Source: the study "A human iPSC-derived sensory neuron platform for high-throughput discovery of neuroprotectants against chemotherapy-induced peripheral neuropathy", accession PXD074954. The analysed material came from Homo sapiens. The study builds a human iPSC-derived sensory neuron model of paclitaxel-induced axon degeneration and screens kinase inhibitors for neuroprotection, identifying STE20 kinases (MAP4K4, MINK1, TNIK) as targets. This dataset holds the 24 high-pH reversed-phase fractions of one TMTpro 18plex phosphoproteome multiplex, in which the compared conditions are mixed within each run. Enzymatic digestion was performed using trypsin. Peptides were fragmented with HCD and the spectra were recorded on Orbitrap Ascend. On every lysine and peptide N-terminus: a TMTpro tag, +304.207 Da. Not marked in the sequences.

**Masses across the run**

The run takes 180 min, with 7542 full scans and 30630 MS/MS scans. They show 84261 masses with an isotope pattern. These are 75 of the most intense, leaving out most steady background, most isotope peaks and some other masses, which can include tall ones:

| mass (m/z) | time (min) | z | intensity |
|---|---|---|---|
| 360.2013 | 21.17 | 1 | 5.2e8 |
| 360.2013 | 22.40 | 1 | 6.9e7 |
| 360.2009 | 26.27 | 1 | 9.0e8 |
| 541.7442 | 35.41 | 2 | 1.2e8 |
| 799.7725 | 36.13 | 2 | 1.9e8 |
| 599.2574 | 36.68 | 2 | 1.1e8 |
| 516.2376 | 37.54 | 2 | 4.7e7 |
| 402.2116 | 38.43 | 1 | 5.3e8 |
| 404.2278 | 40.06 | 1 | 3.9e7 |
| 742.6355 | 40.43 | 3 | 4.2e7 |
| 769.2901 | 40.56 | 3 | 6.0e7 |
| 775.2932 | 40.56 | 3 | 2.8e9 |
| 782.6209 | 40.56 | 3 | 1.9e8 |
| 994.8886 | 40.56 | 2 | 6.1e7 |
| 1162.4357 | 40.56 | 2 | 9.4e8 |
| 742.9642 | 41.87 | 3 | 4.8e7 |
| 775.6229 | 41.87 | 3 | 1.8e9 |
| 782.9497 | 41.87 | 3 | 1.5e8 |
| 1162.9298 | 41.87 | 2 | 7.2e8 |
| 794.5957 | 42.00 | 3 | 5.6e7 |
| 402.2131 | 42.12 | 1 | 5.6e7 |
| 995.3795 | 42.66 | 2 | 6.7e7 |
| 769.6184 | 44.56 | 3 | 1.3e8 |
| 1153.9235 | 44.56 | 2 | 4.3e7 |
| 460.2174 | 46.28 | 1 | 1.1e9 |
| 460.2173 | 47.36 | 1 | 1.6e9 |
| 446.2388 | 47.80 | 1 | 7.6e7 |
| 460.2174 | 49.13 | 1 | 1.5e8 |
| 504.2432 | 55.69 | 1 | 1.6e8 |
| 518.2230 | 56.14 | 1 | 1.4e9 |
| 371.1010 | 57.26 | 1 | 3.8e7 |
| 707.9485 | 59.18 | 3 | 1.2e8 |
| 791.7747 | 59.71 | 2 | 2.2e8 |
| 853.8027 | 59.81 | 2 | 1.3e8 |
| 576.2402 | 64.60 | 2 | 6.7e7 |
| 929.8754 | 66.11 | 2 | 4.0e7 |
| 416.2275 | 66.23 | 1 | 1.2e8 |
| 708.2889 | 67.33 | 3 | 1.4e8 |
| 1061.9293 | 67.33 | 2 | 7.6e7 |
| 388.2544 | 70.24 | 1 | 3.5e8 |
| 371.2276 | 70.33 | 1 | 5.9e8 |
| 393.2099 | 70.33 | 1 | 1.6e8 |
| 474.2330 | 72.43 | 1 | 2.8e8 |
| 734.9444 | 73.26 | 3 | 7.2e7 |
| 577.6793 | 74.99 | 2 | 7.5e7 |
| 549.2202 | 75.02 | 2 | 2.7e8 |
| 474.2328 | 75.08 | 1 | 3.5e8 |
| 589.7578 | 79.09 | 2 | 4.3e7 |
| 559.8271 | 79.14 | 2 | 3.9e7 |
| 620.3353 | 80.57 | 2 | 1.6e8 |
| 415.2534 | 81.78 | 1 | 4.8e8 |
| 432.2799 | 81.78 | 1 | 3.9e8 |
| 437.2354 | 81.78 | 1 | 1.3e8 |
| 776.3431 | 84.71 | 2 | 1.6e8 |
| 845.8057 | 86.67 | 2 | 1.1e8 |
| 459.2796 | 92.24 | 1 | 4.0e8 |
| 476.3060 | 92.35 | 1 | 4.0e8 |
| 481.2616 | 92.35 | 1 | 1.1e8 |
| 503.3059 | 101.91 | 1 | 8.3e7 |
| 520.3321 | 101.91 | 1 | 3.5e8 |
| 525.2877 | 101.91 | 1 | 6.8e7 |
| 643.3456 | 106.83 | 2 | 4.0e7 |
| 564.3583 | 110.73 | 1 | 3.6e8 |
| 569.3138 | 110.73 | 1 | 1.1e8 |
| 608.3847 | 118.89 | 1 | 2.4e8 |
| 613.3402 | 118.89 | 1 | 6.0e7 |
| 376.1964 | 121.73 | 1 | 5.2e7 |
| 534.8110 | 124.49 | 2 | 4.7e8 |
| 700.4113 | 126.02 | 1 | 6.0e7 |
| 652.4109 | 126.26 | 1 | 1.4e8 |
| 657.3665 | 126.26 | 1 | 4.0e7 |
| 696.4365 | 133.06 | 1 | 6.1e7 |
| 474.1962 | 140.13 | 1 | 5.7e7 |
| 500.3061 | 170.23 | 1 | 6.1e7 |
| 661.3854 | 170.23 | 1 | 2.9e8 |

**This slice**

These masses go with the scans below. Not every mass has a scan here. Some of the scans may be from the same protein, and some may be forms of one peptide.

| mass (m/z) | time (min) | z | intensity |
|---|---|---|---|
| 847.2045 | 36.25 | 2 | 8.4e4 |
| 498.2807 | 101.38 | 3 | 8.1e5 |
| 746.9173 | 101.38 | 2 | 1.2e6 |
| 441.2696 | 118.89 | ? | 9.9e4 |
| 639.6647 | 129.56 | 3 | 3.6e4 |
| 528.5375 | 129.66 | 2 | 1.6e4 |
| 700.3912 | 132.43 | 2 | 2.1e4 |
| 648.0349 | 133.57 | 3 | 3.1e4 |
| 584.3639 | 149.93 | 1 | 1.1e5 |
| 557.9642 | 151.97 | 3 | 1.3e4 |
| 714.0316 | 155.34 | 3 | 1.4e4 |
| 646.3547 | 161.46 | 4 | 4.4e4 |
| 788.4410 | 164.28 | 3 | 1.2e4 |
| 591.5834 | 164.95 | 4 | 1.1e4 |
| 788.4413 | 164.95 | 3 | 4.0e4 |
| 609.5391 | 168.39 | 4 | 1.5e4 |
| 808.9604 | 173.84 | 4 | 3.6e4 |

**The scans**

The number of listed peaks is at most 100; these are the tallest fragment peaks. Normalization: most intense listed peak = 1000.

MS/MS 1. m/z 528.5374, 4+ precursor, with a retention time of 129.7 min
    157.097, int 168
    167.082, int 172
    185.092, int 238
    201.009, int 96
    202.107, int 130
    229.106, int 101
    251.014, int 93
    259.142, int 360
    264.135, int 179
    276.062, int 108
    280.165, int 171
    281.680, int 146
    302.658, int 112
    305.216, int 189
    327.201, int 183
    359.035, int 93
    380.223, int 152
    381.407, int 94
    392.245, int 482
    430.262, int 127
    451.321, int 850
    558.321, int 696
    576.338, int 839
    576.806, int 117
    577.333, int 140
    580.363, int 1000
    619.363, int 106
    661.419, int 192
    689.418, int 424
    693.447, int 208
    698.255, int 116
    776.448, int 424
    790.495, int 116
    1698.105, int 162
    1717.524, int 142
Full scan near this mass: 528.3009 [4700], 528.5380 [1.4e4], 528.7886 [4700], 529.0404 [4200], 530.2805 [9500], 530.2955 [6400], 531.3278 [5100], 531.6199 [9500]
Fragment assignments: y1 at 451.321 | y2 at 580.363 | y3 at 693.447 | y4 at 790.495 | b1 at 392.245 | b3 at 576.338 | b4 at 689.418 | b5 at 776.448 | y2-H2O++ at 281.680 | y5-H3PO4++ at 430.262 | y9-H3PO4++ at 619.363 | b3-H2O at 558.321 | a4 at 661.419 | PS-CO internal at 157.097 | PS-H2O internal at 167.082 | PS internal at 185.092 | whole tag at 305.216
Peptide call: SPSLSPSPPS(ph)PLEK (low); else SPSLSPS(ph)PPSPLEK (very low)

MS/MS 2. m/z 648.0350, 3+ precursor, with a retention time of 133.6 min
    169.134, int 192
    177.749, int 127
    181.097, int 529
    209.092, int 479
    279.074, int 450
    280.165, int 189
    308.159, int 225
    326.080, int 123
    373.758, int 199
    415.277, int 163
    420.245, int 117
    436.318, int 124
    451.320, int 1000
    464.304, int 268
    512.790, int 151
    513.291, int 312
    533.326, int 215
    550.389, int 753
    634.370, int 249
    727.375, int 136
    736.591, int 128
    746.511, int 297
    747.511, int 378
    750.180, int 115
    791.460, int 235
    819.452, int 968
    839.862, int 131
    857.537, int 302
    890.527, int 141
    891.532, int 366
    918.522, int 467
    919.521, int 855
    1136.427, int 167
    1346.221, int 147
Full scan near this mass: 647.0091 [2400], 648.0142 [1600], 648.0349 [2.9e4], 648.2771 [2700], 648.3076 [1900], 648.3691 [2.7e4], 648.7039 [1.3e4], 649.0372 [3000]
Fragment assignments: y1 at 451.320 | y2 at 550.389 | y4 at 746.511 | y4++ at 373.758 | y6++ at 512.790 | b1 at 420.245 | b2 at 533.326 | b3 at 634.370 | b5 at 819.452 | b6 at 918.522 | y5-H3PO4++ at 415.277 | a5 at 791.460 | a6 at 890.527 | PT(ph) internal at 279.074
Peptide call: DLTGQVPT(ph)PVVK (very high)

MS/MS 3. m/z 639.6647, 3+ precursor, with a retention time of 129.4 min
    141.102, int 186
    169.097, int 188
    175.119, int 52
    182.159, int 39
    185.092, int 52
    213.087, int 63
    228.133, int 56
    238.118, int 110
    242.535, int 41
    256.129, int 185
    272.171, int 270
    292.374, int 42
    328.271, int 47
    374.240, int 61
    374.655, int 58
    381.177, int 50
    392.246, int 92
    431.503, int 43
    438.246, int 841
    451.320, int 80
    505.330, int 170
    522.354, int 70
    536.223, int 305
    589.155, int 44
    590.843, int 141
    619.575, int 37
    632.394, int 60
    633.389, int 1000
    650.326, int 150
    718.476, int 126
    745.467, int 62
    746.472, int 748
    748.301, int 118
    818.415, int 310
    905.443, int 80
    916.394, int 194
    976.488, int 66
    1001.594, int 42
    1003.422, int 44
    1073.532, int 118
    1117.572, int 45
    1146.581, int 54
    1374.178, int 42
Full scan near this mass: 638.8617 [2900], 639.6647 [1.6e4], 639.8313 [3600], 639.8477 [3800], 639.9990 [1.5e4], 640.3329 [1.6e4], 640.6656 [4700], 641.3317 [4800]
Fragment assignments: y1 at 175.119 | y2 at 272.171 | y4 at 536.223 | y6 at 748.301 | y6++ at 374.655 | y8 at 916.394 | y9 at 1003.422 | b1 at 392.246 | b2 at 505.330 | b3 at 633.389 | b4 at 746.472 | b7 at 1001.594 | y4-H3PO4 at 438.246 | y6-H3PO4 at 650.326 | y8-H3PO4 at 818.415 | y9-H3PO4 at 905.443 | y10-H3PO4 at 976.488 | y11-H3PO4 at 1073.532 | a4 at 718.476 | PA-CO internal at 141.102 | PA internal at 169.097 | SP internal at 185.092 | PD internal at 213.087 | PAS-H2O internal at 238.118 | PAS internal at 256.129 | PAPD internal at 381.177
Peptide call: SLQLPASPAPDPS(ph)PR (very high)

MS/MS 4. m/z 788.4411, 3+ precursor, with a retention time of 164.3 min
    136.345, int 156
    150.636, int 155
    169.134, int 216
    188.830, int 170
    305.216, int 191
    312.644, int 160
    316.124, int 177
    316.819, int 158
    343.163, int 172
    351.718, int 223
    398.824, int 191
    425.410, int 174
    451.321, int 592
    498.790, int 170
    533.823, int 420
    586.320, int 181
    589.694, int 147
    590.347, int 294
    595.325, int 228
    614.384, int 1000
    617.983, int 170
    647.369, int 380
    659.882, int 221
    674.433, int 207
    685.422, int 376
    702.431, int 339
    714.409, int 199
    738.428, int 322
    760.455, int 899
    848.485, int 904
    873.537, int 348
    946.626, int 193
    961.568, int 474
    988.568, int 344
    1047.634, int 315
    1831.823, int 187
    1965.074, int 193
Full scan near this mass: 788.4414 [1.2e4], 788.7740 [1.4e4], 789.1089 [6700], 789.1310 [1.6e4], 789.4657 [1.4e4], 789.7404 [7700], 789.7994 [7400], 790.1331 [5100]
Fragment assignments: y1 at 451.321 | y2 at 614.384 | y3 at 685.422 | y4 at 848.485 | y5 at 961.568 | b3 at 590.347 | b4 at 647.369 | b5 at 760.455 | b6 at 873.537 | b7 at 988.568 | NSGG internal at 316.124 | LDN internal at 343.163 | whole tag at 305.216
Peptide call: GEVGLLDNSGGVIYAYK (very high)

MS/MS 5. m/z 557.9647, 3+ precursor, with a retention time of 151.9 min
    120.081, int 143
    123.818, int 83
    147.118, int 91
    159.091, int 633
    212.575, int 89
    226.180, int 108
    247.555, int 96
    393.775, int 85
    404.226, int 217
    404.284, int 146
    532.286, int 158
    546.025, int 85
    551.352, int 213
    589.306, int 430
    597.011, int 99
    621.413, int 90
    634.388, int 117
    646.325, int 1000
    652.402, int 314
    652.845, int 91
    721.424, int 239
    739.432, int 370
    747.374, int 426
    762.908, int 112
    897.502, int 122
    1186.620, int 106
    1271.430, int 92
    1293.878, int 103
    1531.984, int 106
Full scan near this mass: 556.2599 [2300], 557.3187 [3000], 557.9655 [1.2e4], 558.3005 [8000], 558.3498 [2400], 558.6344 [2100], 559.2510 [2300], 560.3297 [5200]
Fragment assignments: y4 at 404.226 | y6 at 532.286 | y7 at 589.306 | y8 at 646.325 | y9 at 747.374 | b1 at 404.284 | b2 at 551.352 | b3 at 652.402 | b4 at 739.432 | b3-H2O at 634.388 | b4-H2O at 721.424 | immonium F at 120.081 | immonium W at 159.091
Peptide call: VFTSWTGGGAAASR (very high)

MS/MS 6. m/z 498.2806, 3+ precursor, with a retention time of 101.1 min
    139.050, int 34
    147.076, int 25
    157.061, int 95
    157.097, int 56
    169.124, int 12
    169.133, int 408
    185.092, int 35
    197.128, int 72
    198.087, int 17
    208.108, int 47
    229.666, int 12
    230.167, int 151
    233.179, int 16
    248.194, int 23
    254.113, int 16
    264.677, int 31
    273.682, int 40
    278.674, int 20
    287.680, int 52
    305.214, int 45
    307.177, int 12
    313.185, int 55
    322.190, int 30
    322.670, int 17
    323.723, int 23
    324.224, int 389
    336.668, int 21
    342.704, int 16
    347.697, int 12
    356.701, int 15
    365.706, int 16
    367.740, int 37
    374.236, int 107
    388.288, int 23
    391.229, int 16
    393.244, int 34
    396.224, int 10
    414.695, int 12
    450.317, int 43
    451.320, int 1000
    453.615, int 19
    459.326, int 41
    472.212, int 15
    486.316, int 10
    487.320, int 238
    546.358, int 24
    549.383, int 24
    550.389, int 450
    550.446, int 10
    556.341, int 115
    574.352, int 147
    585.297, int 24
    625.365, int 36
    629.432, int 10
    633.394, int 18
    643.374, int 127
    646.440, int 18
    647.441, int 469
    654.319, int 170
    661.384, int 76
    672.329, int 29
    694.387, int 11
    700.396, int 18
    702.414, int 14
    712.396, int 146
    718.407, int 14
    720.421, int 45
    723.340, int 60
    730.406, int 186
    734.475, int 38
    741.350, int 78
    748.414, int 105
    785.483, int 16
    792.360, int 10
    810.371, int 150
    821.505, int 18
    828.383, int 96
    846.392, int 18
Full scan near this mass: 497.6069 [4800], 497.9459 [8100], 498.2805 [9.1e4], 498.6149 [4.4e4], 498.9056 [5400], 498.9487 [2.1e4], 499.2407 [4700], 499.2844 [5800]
Fragment assignments: y1 at 451.320 | y2 at 550.389 | y3 at 647.441 | y3++ at 324.224 | y4 at 734.475 | y4++ at 367.740 | y5 at 821.505 | b1 at 472.212 | b2 at 585.297 | b3 at 672.329 | b5 at 846.392 | y3-H2O at 629.432 | b2-H3PO4 at 487.320 | b3-H3PO4 at 574.352 | b3-H2O at 654.319 | b4-H3PO4 at 661.384 | b4-H2O at 741.350 | b5-H3PO4 at 748.414 | b5-H2O at 828.383 | SP-CO internal at 157.097 | PV-CO internal at 169.133 | SP internal at 185.092 | PV internal at 197.128 | whole tag at 305.214
Peptide call: S(ph)LSSSPVK (very high)

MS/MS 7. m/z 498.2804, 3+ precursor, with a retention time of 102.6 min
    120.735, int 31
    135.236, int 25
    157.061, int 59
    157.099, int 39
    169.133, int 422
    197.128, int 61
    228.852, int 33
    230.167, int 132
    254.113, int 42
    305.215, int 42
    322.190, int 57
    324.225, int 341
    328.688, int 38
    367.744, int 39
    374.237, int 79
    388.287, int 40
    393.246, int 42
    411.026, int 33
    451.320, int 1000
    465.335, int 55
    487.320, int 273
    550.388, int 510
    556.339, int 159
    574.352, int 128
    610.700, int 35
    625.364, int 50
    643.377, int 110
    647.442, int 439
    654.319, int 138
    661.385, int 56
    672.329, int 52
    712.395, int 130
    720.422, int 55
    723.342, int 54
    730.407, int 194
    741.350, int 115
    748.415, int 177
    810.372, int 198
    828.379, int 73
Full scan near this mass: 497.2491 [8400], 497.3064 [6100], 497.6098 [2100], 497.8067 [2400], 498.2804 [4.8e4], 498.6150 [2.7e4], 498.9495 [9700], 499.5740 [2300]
The same precursor as scan 6, but 2 min later. Recurring here: scan 6's b3, y1, y2, y3, y3++ and y4++.
Fragment assignments: y1 at 451.320 | y2 at 550.388 | y3 at 647.442 | y3++ at 324.225 | y4++ at 367.744 | b3 at 672.329 | b2-H3PO4 at 487.320 | b3-H3PO4 at 574.352 | b3-H2O at 654.319 | b4-H3PO4 at 661.385 | b4-H2O at 741.350 | b5-H3PO4 at 748.415 | b5-H2O at 828.379 | PV-CO internal at 169.133 | PV internal at 197.128 | whole tag at 305.215
Peptide call: S(ph)LSSSPVK (very high)

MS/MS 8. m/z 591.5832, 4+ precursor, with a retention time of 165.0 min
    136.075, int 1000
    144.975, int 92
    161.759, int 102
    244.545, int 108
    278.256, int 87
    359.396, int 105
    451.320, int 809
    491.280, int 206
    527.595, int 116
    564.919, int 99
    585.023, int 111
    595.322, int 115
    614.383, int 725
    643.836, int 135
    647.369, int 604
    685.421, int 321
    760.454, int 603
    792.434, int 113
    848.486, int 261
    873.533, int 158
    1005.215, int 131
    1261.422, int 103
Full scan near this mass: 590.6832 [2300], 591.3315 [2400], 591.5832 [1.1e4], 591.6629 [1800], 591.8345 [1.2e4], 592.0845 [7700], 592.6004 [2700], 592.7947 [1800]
Same neutral mass as scan 4, at another charge. Recurring here: that scan's b4, b5, b6, y1, y2, y3 and y4.
Fragment assignments: y1 at 451.320 | y2 at 614.383 | y3 at 685.421 | y4 at 848.486 | b2 at 491.280 | b4 at 647.369 | b5 at 760.454 | b6 at 873.533 | immonium Y at 136.075
Peptide call: GEVGLLDNSGGVIYAYK (very high)

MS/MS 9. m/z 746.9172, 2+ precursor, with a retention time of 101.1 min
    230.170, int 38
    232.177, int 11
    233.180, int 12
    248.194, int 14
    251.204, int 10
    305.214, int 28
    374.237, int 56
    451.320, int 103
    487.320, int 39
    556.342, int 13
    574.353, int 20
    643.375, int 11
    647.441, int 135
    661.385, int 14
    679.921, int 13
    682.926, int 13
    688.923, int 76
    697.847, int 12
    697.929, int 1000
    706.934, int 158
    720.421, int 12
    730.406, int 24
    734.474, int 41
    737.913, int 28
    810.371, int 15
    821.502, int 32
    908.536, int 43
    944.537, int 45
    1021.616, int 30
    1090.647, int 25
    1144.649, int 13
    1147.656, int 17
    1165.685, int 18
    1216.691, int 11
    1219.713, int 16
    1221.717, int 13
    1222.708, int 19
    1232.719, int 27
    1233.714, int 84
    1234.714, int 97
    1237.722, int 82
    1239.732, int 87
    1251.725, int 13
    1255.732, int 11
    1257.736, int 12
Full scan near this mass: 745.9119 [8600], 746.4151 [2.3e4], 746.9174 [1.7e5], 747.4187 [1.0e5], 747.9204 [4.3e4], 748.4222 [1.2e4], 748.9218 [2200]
The same neutral mass as scan 6, in a different charge state and at about the same time. Shared peaks include scan 6's y1, y3, y4 and y5.
Fragment assignments: y1 at 451.320 | y3 at 647.441 | y4 at 734.474 | y5 at 821.502 | y6 at 908.536 | y7 at 1021.616 | b2-H3PO4 at 487.320 | b3-H3PO4 at 574.353 | b4-H3PO4 at 661.385 | b7-H3PO4 at 944.537 | precursor-H3PO4++ at 697.929 | precursor-H2O++ at 737.913 | whole tag at 305.214
Peptide call: S(ph)LSSSPVK (very high)

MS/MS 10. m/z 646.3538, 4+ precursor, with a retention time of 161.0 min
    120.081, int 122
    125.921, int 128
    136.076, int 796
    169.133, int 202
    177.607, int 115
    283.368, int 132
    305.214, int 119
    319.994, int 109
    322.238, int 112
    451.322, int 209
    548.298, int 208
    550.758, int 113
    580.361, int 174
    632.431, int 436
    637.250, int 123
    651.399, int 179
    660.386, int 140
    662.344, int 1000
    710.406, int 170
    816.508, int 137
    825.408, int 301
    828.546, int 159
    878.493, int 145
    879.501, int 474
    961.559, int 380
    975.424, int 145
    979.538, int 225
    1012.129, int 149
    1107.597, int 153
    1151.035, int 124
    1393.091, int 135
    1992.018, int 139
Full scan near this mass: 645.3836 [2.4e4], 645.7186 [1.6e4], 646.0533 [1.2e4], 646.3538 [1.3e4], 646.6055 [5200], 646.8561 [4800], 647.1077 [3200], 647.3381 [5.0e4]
Fragment assignments: y1 at 451.322 | y2 at 580.361 | y3 at 651.399 | y6 at 961.559 | y10++ at 710.406 | y14++ at 879.501 | b2 at 548.298 | b3 at 662.344 | b4 at 825.408 | immonium Y at 136.076 | whole tag at 305.214
Peptide call: DQNYPGAIAIHHPNVAEK (high)

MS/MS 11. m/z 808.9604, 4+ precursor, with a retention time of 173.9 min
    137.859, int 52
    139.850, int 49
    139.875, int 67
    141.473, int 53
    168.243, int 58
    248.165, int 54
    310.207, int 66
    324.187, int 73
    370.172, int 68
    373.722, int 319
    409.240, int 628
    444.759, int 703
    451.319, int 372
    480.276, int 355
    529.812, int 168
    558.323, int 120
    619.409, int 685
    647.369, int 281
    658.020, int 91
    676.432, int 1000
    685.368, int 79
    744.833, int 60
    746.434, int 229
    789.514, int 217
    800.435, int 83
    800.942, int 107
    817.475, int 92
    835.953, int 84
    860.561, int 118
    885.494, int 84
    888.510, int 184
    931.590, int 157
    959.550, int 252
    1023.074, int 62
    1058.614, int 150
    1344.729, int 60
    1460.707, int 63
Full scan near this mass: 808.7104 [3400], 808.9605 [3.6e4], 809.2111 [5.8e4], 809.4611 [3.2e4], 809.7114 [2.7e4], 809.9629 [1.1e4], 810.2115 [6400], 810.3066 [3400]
Fragment assignments: y1 at 451.319 | y3 at 619.409 | y3++ at 310.207 | y4 at 676.432 | y5 at 789.514 | y6 at 860.561 | y7 at 931.590 | b4 at 647.369 | b5 at 746.434 | b6 at 817.475 | b7 at 888.510 | b8 at 959.550 | b9 at 1058.614 | b13 at 1344.729 | b3-H2O at 558.323
Peptide call: AAEAVAAAVGTGATTAAVMAAAGIAAIGPAK (high)

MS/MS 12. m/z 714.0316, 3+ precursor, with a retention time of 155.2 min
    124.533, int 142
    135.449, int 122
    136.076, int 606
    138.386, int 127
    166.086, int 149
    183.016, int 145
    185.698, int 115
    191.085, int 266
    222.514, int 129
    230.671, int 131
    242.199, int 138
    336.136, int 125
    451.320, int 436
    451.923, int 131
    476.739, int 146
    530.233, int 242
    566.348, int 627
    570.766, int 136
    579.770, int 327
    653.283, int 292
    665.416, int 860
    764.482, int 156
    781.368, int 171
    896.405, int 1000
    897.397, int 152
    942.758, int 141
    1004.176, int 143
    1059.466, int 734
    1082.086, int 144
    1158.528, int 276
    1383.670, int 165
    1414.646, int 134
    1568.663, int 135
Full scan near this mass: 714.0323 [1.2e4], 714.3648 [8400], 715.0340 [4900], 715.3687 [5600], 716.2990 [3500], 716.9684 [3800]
Fragment assignments: y1 at 451.320 | y2 at 566.348 | y3 at 665.416 | y4 at 764.482 | b4 at 781.368 | b5 at 896.405 | b6 at 1059.466 | b7 at 1158.528 | immonium Y at 136.076
Peptide call: M(ox)EAEDYVM(ox)AVVDK (very high)

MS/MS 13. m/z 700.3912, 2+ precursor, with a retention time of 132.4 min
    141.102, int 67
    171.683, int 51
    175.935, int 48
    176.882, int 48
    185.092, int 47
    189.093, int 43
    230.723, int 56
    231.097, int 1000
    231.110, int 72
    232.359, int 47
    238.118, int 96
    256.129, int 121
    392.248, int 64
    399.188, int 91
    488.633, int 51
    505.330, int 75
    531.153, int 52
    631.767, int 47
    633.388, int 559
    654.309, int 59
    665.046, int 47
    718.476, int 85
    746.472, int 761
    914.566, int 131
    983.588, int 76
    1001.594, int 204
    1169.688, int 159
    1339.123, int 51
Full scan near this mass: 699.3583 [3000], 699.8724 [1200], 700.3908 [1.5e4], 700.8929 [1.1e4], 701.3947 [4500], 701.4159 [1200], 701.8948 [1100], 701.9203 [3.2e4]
Compared with scan 3, this peptide measures about 517.20 Da lighter. Shared peaks include scan 3's b1, b2, b3, b4 and b7. Shifted by that mass: scan 3's y6 to 231.097 (y2 here), y8 to 399.188 (y4 here).
Fragment assignments: y2 at 231.097 | y4 at 399.188 | y7 at 654.309 | b1 at 392.248 | b2 at 505.330 | b3 at 633.388 | b4 at 746.472 | b6 at 914.566 | b7 at 1001.594 | b9 at 1169.688 | b7-H2O at 983.588 | a4 at 718.476 | SP internal at 185.092 | PAS-H2O internal at 238.118 | PAS internal at 256.129
Peptide call: SLQLPASPAPD (very high)

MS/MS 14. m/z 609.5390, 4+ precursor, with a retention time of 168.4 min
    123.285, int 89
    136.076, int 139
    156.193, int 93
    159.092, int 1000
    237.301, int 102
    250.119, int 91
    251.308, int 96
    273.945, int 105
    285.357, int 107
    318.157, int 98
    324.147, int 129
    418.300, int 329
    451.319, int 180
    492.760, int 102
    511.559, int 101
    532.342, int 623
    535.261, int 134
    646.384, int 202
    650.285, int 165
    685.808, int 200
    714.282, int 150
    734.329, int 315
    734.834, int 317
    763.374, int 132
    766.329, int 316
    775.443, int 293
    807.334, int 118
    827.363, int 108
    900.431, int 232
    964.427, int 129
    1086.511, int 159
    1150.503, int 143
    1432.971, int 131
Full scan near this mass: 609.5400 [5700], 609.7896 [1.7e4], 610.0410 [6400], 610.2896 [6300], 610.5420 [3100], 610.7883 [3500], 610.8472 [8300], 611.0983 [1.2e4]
Fragment assignments: y5 at 714.282 | y6 at 827.363 | y7 at 964.427 | y8 at 1150.503 | y11++ at 766.329 | b1 at 418.300 | b2 at 532.342 | b4 at 775.443 | y4-CH4SO at 535.261 | y5-CH4SO at 650.285 | y6-CH4SO at 763.374 | y7-CH4SO at 900.431 | y8-CH4SO at 1086.511 | y11-CH4SO++ at 734.329 | HW internal at 324.147 | immonium Y at 136.076 | immonium W at 159.092 | y11-CH4SO++ M+1 at 734.834
Peptide call: LNWGEPM(ox)HWHLDM(ox)YNR (very high)

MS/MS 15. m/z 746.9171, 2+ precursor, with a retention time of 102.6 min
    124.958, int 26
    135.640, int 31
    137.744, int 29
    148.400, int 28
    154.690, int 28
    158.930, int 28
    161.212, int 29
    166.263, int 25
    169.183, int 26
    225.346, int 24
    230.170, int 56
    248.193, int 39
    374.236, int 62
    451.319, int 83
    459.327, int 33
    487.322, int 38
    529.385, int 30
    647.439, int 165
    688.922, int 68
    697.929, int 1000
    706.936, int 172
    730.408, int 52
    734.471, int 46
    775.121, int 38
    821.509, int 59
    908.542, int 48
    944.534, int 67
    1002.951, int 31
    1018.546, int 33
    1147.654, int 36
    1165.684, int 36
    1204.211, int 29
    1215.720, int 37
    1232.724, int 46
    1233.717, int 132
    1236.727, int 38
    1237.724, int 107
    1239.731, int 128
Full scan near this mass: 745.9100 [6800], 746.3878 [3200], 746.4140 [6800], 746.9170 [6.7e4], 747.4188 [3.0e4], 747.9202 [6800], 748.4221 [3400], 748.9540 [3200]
Same precursor as scan 9, but 2 min later. Recurring here: scan 9's y1, y3, y4, y5 and y6.
Fragment assignments: y1 at 451.319 | y3 at 647.439 | y4 at 734.471 | y5 at 821.509 | y6 at 908.542 | b2-H3PO4 at 487.322 | b7-H3PO4 at 944.534 | precursor-H3PO4++ at 697.929
Peptide call: S(ph)LSSSPVK (very high)

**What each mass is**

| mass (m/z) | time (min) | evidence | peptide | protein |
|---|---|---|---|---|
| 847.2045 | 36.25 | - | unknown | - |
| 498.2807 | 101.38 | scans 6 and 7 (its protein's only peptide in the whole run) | S(ph)LSSSPVK | CDC42EP4 (rests on one peptide) |
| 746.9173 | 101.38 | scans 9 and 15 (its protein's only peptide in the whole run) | S(ph)LSSSPVK | CDC42EP4 (rests on one peptide) |
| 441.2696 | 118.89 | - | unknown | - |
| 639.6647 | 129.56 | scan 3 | SLQLPASPAPDPS(ph)PR | PLEKHA6 |
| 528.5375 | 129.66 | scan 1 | SPSLSPSPPS(ph)PLEK (site uncertain) | MAP1B |
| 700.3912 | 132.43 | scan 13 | SLQLPASPAPD | PLEKHA6 |
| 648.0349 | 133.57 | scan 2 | DLTGQVPT(ph)PVVK | MAP1B |
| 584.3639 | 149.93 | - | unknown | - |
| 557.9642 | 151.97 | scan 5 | VFTSWTGGGAAASR | Protease 1 (P15636) of Achromobacter lyticus, a contaminant |
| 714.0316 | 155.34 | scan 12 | M(ox)EAEDYVM(ox)AVVDK | MAP1B |
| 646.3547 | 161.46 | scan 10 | DQNYPGAIAIHHPNVAEK | Protease 1 (P15636) of Achromobacter lyticus, a contaminant |
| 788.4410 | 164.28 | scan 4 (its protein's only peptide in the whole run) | GEVGLLDNSGGVIYAYK | PIPOX (rests on one peptide) |
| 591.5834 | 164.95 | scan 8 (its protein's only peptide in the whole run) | GEVGLLDNSGGVIYAYK | PIPOX (rests on one peptide) |
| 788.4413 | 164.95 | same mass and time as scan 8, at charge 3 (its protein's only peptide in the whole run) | GEVGLLDNSGGVIYAYK | PIPOX (rests on one peptide) |
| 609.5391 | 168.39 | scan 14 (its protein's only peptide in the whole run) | LNWGEPM(ox)HWHLDM(ox)YNR | NDUFB8 (rests on one peptide) |
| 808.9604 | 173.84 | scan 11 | AAEAVAAAVGTGATTAAVMAAAGIAAIGPAK | MAP1B |

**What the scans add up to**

- Scans 1, 2, 11 and 12: 4 peptides of Microtubule-associated protein 1B (MAP1B, P46821). These scans cover residues 520-531, 791-821, 1039-1051 and 1256-1269 of its 2468 residues.
- Scans 3 and 13: 2 peptides of Pleckstrin homology domain-containing family A member 6 (PLEKHA6, Q9Y2H5). These scans cover residues 842-856 of its 1048 residues.
- Scans 5 and 10: 2 peptides of Protease 1 (P15636, Achromobacter lyticus), a common contaminant. These scans cover residues 343-360 and 435-448 of its 653 residues.